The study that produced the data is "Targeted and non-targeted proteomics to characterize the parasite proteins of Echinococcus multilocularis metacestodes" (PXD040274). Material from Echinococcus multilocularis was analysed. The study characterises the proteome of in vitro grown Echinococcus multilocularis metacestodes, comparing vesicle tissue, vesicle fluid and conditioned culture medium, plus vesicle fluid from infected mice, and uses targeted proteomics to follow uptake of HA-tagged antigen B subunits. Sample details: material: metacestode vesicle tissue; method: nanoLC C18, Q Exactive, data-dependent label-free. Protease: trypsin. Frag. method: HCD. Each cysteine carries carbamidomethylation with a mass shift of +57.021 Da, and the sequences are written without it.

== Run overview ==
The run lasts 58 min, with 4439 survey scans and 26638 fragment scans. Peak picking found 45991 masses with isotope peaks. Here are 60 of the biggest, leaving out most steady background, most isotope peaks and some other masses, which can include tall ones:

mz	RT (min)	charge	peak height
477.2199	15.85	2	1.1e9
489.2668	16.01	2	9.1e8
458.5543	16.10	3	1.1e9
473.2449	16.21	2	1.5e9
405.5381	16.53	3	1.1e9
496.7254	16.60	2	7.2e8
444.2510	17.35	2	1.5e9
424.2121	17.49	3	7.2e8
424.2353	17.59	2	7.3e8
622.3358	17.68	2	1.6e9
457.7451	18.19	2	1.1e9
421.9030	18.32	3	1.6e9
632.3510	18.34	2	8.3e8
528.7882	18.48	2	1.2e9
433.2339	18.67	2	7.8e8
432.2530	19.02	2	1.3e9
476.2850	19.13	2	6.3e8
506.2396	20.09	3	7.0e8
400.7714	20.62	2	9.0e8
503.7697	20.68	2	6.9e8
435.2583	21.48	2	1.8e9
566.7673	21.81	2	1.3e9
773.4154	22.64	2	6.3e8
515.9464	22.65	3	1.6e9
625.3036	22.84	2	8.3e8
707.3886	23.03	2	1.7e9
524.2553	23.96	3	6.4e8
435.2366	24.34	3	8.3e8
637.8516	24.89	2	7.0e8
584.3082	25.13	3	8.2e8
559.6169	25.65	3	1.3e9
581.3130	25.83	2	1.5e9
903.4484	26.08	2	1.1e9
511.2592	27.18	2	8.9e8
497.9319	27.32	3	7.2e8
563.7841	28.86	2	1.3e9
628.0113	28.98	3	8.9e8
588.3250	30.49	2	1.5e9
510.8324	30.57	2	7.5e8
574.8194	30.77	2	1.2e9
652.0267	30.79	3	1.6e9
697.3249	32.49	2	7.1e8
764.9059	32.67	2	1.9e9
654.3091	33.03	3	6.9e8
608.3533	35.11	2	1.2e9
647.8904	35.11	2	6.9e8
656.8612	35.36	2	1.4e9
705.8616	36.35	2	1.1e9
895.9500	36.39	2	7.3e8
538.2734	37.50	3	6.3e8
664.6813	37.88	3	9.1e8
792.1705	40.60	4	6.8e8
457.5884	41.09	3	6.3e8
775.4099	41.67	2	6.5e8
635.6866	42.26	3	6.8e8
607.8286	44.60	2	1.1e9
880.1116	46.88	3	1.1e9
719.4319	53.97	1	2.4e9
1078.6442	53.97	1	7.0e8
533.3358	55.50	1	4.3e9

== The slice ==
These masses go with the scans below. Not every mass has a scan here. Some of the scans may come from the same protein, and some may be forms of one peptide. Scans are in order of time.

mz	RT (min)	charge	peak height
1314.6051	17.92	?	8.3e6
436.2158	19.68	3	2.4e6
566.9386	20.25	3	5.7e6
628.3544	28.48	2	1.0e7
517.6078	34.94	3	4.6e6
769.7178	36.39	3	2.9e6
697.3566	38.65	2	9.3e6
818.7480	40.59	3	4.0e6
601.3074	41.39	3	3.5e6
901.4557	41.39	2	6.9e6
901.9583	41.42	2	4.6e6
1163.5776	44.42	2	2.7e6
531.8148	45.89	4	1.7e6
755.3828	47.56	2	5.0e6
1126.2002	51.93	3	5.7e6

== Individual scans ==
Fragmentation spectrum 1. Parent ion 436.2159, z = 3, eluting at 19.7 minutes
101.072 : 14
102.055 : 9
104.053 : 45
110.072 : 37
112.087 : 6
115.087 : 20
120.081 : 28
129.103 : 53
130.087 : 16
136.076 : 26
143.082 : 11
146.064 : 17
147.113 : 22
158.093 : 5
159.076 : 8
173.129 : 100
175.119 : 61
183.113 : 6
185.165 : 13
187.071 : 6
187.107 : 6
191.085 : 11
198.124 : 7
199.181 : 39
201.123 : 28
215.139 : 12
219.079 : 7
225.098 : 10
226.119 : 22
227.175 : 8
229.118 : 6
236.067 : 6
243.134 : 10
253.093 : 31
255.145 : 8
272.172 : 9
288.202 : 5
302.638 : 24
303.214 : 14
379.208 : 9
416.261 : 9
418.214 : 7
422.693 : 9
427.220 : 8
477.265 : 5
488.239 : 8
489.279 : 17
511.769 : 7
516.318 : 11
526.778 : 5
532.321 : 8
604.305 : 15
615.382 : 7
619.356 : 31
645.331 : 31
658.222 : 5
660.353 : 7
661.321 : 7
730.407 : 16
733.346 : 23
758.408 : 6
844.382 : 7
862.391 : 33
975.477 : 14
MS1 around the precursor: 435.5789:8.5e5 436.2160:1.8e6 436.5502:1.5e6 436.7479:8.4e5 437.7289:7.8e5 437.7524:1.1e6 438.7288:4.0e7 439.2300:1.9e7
Peak labels:
175.119 → y1
303.214 → y2
489.279 → y4
604.305 → y5
733.346 → y6
862.391 → y7
975.477 → y8
488.239 → y8 2+
219.079 → b2
158.093 → y1-NH3
844.382 → y7-H2O
422.693 → y7-H2O 2+
191.085 → a2
102.055 → imm E
104.053 → imm M
112.087 → imm R-NH3
Proposed peptide: MSIIEEDGEKR
Confidence in the match: 0.99

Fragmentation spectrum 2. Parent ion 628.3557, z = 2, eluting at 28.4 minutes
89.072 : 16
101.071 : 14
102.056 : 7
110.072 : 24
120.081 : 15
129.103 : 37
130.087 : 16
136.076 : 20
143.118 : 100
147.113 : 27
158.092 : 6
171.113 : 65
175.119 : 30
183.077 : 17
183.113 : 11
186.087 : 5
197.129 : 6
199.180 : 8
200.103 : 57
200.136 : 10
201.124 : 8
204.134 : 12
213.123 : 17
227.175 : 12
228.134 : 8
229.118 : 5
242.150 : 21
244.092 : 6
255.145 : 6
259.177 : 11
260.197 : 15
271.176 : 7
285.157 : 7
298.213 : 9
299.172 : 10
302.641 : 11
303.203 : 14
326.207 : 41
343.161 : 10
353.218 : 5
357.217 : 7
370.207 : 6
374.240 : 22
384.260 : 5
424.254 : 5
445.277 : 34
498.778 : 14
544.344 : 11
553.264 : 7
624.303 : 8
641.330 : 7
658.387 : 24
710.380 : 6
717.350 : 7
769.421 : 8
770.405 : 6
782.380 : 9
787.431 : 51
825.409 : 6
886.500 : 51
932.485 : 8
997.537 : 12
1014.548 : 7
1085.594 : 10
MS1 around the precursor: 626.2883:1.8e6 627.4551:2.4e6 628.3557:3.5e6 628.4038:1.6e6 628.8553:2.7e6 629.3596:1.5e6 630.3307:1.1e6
Peak labels:
147.113 → y1
260.197 → y2
374.240 → y3
445.277 → y4
544.344 → y5
658.387 → y6
787.431 → y7
886.500 → y8
1014.548 → y9
1085.594 → y10
171.113 → b2
242.150 → b3
370.207 → b4
129.103 → y1-H2O
130.087 → y1-NH3
357.217 → y3-NH3
769.421 → y7-H2O
770.405 → y7-NH3
997.537 → y9-NH3
498.778 → y9-H2O 2+
143.118 → a2
158.092 → internal AN-CO
186.087 → internal AN
200.103 → internal AQ
201.124 → internal VE-CO
228.134 → internal QV
229.118 → internal VE
244.092 → internal EN
285.157 → internal NVA
299.172 → internal AQV
343.161 → internal VEN
101.071 → imm Q
102.056 → imm E
Proposed peptide: GIAQVENVANLK
Confidence in the match: 0.99

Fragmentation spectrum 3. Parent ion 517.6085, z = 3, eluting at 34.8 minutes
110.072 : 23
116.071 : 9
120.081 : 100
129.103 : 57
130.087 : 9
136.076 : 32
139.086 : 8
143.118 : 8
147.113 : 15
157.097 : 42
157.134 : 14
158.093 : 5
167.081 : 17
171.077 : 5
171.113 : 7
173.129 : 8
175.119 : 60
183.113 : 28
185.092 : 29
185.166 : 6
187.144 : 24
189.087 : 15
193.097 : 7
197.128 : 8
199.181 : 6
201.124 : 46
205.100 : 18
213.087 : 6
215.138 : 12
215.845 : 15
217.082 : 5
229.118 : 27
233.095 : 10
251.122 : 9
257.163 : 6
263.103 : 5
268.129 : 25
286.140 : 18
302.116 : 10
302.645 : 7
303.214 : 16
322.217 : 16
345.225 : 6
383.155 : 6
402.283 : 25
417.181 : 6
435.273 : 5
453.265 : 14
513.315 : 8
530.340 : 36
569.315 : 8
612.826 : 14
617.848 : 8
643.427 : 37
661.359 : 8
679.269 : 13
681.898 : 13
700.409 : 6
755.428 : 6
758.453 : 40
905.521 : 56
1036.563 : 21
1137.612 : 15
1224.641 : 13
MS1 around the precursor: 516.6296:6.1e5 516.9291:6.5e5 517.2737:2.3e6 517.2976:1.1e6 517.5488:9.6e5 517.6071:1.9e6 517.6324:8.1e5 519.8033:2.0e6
Peak labels:
175.119 → y1
303.214 → y2
402.283 → y3
530.340 → y4
643.427 → y5
322.217 → y5 2+
758.453 → y6
905.521 → y7
453.265 → y7 2+
1036.563 → y8
1137.612 → y9
569.315 → y9 2+
1224.641 → y10
612.826 → y10 2+
229.118 → b2
158.093 → y1-NH3
513.315 → y4-NH3
257.163 → y4-NH3 2+
201.124 → a2
157.097 → internal PS-CO
167.081 → internal PS-H2O
171.077 → internal ST-H2O
185.092 → internal PS
189.087 → internal ST
205.100 → internal TM-CO
213.087 → internal DP
233.095 → internal TM
263.103 → internal FD
268.129 → internal PST-H2O
286.140 → internal PST
417.181 → internal PSTM
120.081 → imm F
Proposed peptide: IDPSTMFDIQVKR at M+1
Confidence in the match: 0.99

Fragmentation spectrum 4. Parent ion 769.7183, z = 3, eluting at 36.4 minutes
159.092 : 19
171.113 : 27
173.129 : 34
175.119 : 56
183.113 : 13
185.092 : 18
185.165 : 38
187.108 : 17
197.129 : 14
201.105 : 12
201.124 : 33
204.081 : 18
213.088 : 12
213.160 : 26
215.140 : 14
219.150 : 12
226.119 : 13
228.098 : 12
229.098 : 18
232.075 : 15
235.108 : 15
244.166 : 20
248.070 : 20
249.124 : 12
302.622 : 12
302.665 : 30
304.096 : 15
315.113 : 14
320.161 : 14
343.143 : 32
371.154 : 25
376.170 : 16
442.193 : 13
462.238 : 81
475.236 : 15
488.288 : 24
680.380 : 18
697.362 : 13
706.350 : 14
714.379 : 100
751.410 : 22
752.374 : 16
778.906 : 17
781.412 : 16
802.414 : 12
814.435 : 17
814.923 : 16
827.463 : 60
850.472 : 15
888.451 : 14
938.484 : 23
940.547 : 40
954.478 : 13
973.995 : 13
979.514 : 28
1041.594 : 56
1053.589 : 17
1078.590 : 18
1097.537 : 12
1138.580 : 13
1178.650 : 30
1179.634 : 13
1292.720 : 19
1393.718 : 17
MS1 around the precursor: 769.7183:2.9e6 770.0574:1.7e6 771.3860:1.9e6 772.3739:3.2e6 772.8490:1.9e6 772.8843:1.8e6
Peak labels:
175.119 → y1
488.288 → y4
714.379 → y6
827.463 → y7
940.547 → y8
1041.594 → y9
1178.650 → y10
778.906 → y13 2+
814.435 → y14 2+
938.484 → y16 2+
973.995 → y17 2+
1097.537 → y19 2+
201.124 → b2
183.113 → b2-H2O
343.143 → b3-H2O
173.129 → a2
197.129 → internal TI-H2O
204.081 → internal CA-CO
215.140 → internal TI
232.075 → internal CA
235.108 → internal AY
248.070 → internal SC
249.124 → internal TF
320.161 → internal ATF
Proposed peptide: ISCATFAYTNHTILPEALER
Confidence in the match: 0.99

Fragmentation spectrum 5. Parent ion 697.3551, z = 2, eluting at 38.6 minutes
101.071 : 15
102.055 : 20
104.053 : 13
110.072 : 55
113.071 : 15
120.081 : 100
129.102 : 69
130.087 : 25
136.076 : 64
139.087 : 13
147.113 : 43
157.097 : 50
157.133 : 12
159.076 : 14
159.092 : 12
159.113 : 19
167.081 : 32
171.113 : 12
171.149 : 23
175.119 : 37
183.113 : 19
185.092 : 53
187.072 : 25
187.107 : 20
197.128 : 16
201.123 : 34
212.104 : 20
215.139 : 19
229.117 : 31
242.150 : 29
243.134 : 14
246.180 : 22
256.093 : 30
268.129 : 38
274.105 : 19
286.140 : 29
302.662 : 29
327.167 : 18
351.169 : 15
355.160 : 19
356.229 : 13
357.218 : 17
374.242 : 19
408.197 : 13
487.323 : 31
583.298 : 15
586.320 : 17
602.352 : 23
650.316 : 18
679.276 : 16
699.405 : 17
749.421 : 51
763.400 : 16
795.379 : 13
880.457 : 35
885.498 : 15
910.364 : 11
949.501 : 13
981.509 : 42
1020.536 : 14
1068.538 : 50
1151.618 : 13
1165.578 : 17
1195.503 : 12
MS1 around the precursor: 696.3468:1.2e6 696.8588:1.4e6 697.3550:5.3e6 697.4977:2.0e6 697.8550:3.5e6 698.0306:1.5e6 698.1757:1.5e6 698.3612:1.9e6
Peak labels:
147.113 → y1
246.180 → y2
374.242 → y3
487.323 → y4
602.352 → y5
749.421 → y6
880.457 → y7
981.509 → y8
1068.538 → y9
1165.578 → y10
583.298 → y10 2+
229.117 → b2
129.102 → y1-H2O
130.087 → y1-NH3
356.229 → y3-H2O
357.218 → y3-NH3
201.123 → a2
268.129 → internal PST-H2O
286.140 → internal PST
679.276 → internal PSTMFD
101.071 → imm Q
104.053 → imm M
120.081 → imm F
Proposed peptide: IDPSTMFDIQVK
Confidence in the match: 0.99

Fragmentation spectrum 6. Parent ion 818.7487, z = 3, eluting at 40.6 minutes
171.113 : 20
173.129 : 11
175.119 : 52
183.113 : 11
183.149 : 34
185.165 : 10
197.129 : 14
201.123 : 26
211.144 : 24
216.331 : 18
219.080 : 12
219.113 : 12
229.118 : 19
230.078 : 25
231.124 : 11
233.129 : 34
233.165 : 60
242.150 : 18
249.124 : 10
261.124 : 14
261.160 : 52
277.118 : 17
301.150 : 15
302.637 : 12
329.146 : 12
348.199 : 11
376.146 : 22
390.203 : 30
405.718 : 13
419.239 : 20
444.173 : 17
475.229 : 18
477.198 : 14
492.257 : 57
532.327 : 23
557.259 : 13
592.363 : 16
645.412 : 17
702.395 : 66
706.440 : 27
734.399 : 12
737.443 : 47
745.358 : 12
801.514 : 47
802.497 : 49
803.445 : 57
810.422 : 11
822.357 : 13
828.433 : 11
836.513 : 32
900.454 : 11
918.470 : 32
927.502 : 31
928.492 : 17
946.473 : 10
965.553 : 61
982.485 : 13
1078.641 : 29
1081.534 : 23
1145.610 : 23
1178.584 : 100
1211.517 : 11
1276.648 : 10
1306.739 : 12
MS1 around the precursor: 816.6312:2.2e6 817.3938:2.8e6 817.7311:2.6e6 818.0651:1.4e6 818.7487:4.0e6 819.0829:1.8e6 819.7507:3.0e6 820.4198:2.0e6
Peak labels:
175.119 → y1
492.257 → y4
702.395 → y6
803.445 → y7
918.470 → y8
1081.534 → y9
1178.584 → y10
828.433 → b7
927.502 → b8
1145.610 → b10
1276.648 → b11
475.229 → y4-NH3
900.454 → y8-H2O
810.422 → b7-H2O
405.718 → b7-H2O 2+
301.150 → internal AQT
477.198 → internal PYDT
Proposed peptide: KWVNAQTVFAMPYDTPIPGYR
Confidence in the match: 0.99

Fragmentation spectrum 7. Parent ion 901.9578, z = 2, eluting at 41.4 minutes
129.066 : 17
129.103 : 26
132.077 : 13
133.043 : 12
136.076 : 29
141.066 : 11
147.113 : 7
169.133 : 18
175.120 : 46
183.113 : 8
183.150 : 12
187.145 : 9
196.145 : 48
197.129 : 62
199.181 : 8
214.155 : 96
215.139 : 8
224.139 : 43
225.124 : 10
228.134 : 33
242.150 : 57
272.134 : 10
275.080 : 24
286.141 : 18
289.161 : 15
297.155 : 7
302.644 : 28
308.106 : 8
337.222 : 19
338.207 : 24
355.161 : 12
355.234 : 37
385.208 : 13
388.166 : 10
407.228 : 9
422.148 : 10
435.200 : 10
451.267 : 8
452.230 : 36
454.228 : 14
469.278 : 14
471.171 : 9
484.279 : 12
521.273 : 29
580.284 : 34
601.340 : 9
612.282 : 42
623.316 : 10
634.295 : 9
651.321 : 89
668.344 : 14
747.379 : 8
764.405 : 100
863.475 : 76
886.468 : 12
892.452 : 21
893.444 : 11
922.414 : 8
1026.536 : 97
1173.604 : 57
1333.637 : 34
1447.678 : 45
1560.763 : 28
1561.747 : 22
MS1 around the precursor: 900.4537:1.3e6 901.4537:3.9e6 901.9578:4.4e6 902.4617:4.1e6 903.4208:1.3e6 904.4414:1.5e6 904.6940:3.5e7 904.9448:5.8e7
Peak labels:
175.120 → y1
289.161 → y2
452.230 → y3
580.284 → y4
651.321 → y5
764.405 → y6
863.475 → y7
1026.536 → y8
1173.604 → y9
1333.637 → y10
1447.678 → y11
1560.763 → y12
242.150 → b2
355.234 → b3
469.278 → b4
272.134 → y2-NH3
435.200 → y3-NH3
634.295 → y5-NH3
747.379 → y6-NH3
224.139 → b2-H2O
225.124 → b2-NH3
337.222 → b3-H2O
338.207 → b3-NH3
451.267 → b4-H2O
612.282 → b5-NH3
922.414 → b7-NH3
214.155 → a2
892.452 → precursor-H2O 2+
228.134 → internal LN
275.080 → internal NC
308.106 → internal CF
388.166 → internal LNC
422.148 → internal NCF
471.171 → internal CFY
133.043 → imm C(cam)
136.076 → imm Y
Proposed peptide: QLLNCFYVIAQYNR at M+1
Confidence in the match: 0.99

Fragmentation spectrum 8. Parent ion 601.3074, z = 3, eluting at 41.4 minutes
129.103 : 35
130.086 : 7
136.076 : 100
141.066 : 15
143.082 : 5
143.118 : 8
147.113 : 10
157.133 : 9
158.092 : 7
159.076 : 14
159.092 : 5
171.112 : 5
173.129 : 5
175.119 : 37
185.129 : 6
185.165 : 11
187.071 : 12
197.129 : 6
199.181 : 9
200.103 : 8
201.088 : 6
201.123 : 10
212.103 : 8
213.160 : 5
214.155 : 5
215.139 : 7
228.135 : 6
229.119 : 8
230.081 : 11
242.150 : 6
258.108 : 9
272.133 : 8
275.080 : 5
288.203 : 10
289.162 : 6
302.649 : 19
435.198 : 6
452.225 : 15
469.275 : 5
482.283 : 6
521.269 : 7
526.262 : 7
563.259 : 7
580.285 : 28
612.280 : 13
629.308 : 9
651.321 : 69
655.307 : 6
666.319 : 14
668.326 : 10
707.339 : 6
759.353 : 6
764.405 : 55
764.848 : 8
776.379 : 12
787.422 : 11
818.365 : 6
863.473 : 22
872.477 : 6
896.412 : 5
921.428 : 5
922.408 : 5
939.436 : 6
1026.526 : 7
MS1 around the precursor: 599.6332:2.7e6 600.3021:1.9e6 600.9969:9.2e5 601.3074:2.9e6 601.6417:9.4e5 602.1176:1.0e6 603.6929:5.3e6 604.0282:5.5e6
Peak labels:
175.119 → y1
289.162 → y2
452.225 → y3
580.285 → y4
651.321 → y5
764.405 → y6
863.473 → y7
242.150 → b2
469.275 → b4
629.308 → b5
776.379 → b6
939.436 → b7
158.092 → y1-NH3
272.133 → y2-NH3
435.198 → y3-NH3
563.259 → y4-NH3
612.280 → b5-NH3
759.353 → b6-NH3
921.428 → b7-H2O
922.408 → b7-NH3
214.155 → a2
157.133 → internal IA-CO
185.129 → internal IA
185.165 → internal VI-CO
200.103 → internal AQ
213.160 → internal VI
228.135 → internal LN
275.080 → internal NC
136.076 → imm Y
Proposed peptide: QLLNCFYVIAQYNR
Confidence in the match: 0.99

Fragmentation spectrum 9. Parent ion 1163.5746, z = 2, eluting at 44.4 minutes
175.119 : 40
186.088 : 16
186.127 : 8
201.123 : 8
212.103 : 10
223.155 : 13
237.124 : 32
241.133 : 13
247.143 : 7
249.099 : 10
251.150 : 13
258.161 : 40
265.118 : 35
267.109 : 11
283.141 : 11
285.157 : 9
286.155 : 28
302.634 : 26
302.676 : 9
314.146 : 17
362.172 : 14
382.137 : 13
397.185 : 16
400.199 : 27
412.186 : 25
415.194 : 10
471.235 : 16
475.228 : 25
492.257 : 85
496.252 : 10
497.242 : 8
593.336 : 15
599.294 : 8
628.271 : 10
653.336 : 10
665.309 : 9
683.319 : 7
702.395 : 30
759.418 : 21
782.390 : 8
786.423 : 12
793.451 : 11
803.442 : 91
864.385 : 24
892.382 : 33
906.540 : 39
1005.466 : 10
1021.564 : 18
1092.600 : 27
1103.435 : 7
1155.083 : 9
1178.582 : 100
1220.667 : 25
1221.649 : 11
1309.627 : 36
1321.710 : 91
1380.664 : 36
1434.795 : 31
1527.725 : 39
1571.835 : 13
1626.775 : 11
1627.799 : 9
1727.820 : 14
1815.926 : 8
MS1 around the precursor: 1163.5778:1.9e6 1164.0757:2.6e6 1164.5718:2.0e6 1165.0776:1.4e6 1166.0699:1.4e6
Relative to scan 6, the neutral mass is about 128.09 Da lighter. The peaks in common include scan 6's y1, y4, y6, y7 and y10.
Peak labels:
175.119 → y1
492.257 → y4
702.395 → y6
803.442 → y7
1178.582 → y10
1309.627 → y11
1380.664 → y12
1527.725 → y13
286.155 → b2
400.199 → b3
471.235 → b4
599.294 → b5
475.228 → y4-NH3
786.423 → y7-NH3
683.319 → b6-NH3
782.390 → b7-NH3
258.161 → a2
186.088 → internal NA
201.123 → internal TV
247.143 → internal VF
285.157 → internal VNA
314.146 → internal NAQ
415.194 → internal NAQT
Proposed peptide: WVNAQTVFAMPYDTPIPGYR
Confidence in the match: 0.99

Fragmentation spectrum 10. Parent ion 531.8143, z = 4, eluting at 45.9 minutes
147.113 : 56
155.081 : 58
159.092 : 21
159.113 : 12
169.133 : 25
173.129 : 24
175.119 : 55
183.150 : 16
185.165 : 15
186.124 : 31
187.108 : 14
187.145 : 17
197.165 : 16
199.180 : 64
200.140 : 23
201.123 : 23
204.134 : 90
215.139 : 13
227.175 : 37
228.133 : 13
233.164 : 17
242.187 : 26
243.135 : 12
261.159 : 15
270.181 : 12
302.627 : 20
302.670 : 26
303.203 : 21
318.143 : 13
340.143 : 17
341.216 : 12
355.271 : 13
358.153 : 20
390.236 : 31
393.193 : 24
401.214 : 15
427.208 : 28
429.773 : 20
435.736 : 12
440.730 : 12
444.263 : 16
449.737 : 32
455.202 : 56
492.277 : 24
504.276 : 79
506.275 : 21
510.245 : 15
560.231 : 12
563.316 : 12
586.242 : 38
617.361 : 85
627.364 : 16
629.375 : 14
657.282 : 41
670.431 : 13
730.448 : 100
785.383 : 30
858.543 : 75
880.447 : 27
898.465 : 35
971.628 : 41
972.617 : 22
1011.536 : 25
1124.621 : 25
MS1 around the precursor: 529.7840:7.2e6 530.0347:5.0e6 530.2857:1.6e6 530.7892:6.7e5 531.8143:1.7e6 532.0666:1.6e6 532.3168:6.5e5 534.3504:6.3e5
Peak labels:
147.113 → y1
204.134 → y2
303.203 → y3
390.236 → y4
504.276 → y5
617.361 → y6
730.448 → y7
858.543 → y8
429.773 → y8 2+
971.628 → y9
186.124 → y2-H2O
187.108 → y2-NH3
318.143 → internal PGY
340.143 → internal HMA
341.216 → internal LIN
355.271 → internal KLI
358.153 → internal GYH
444.263 → internal MAKL
455.202 → internal PGYH
586.242 → internal PGYHM
657.282 → internal PGYHMA
Proposed peptide: AAPGYHMAKLIIKLINSVGK
Confidence in the match: 0.90

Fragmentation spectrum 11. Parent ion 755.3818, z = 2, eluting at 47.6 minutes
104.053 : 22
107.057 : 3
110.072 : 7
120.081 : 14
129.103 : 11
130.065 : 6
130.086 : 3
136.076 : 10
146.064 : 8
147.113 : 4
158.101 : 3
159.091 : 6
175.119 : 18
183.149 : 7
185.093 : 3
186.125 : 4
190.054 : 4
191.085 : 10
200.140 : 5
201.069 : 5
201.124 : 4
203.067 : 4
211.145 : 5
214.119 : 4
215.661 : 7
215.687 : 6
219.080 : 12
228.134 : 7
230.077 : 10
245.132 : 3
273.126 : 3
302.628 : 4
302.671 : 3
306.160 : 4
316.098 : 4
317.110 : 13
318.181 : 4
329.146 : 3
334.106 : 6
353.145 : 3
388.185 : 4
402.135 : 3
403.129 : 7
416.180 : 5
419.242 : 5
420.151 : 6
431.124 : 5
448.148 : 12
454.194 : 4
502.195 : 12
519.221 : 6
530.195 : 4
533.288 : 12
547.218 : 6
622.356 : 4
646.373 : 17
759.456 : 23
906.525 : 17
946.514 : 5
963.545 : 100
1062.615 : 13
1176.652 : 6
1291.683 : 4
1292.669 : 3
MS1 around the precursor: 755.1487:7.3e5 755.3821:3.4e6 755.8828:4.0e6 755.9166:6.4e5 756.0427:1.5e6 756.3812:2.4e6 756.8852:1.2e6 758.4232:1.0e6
Peak labels:
175.119 → y1
306.160 → y2
419.242 → y3
533.288 → y4
646.373 → y5
759.456 → y6
906.525 → y7
963.545 → y8
1062.615 → y9
1176.652 → y10
1291.683 → y11
219.080 → b2
334.106 → b3
448.148 → b4
547.218 → b5
946.514 → y8-NH3
201.069 → b2-H2O
316.098 → b3-H2O
431.124 → b4-NH3
530.195 → b5-NH3
191.085 → a2
519.221 → a5
186.125 → internal NV-CO
200.140 → internal LN-CO
203.067 → internal SD
214.119 → internal NV
228.134 → internal LN
230.077 → internal DN
245.132 → internal LM
317.110 → internal SDN
318.181 → internal GFL
329.146 → internal DNV
416.180 → internal SDNV
104.053 → imm M
120.081 → imm F
Proposed peptide: MSDNVGFLLNLMR
Confidence in the match: 0.99

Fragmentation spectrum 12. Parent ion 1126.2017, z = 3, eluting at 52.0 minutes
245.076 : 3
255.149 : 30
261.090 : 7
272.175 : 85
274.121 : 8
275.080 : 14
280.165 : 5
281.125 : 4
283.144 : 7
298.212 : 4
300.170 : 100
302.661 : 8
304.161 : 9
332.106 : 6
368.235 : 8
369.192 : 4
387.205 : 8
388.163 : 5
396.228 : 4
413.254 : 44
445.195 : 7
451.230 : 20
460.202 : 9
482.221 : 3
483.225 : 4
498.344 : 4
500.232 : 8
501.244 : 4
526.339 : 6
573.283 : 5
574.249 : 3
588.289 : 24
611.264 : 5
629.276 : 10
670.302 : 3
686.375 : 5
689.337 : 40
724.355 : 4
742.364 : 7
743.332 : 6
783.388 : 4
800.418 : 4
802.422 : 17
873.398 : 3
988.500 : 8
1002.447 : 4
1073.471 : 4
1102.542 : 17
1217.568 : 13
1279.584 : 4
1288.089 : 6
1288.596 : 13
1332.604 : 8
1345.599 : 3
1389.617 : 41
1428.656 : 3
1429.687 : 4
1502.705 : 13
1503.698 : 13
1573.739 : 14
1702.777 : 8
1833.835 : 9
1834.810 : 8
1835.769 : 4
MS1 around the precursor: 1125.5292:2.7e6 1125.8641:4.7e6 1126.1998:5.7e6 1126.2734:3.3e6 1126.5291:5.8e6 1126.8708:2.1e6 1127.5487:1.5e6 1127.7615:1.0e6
Peak labels:
304.161 → y2
451.230 → y3
588.289 → y4
689.337 → y5
802.422 → y6
988.500 → y7
1102.542 → y8
1217.568 → y9
1332.604 → y10
1389.617 → y11
1502.705 → y12
1573.739 → y13
1702.777 → y14
1833.835 → y15
1288.089 → y22 2+
300.170 → b2
413.254 → b3
526.339 → b4
686.375 → b5
800.418 → b6
1279.584 → y22-NH3 2+
783.388 → b6-NH3
272.175 → a2
498.344 → a4
245.076 → internal DE
261.090 → internal ME
274.121 → internal LC
275.080 → internal CN
332.106 → internal SDE
387.205 → internal LLC
388.163 → internal LCN
445.195 → internal LSDE
500.232 → internal PSLSD
629.276 → internal PSLSDE
1288.596 → y22 2+ iso1
1503.698 → y12 iso1
Proposed peptide: WLLLCNPSLSDEIMEALGDDNWITHFER at M+2
Confidence in the match: 0.98

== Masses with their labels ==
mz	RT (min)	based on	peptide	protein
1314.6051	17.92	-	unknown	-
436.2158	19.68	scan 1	MSIIEEDGEKR	Alpha-1,4 glucan phosphorylase (A0A068Y3L6)
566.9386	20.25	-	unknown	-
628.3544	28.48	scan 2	GIAQVENVANLK	Alpha-1,4 glucan phosphorylase (A0A068Y3L6)
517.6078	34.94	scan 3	IDPSTMFDIQVKR at M+1	Alpha-1,4 glucan phosphorylase (A0A068Y3L6)
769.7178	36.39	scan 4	ISCATFAYTNHTILPEALER	Alpha-1,4 glucan phosphorylase (A0A068Y3L6)
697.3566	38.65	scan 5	IDPSTMFDIQVK	Alpha-1,4 glucan phosphorylase (A0A068Y3L6)
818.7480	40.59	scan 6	KWVNAQTVFAMPYDTPIPGYR	Alpha-1,4 glucan phosphorylase (A0A068Y3L6)
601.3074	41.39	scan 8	QLLNCFYVIAQYNR	Alpha-1,4 glucan phosphorylase (A0A068Y3L6)
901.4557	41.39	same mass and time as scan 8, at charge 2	QLLNCFYVIAQYNR	Alpha-1,4 glucan phosphorylase (A0A068Y3L6)
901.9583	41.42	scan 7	QLLNCFYVIAQYNR at M+1	Alpha-1,4 glucan phosphorylase (A0A068Y3L6)
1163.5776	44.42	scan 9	WVNAQTVFAMPYDTPIPGYR	Alpha-1,4 glucan phosphorylase (A0A068Y3L6)
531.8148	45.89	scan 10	AAPGYHMAKLIIKLINSVGK	Alpha-1,4 glucan phosphorylase (A0A068Y3L6)
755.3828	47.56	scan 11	MSDNVGFLLNLMR	Alpha-1,4 glucan phosphorylase (A0A068Y3L6)
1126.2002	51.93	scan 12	WLLLCNPSLSDEIMEALGDDNWITHFER at M+2	Alpha-1,4 glucan phosphorylase (A0A068Y3L6)

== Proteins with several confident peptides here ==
- Scans 1, 2, 3, 4, 5, 6, 7, 8, 9, 10, 11 and 12: 11 peptides of Alpha-1,4 glucan phosphorylase (EmuJ_000501600, A0A068Y3L6). These scans cover residues 18-29, 216-236, 364-383, 425-435, 488-515, 522-534, 555-567, 574-587 and 607-626 of its 852 residues.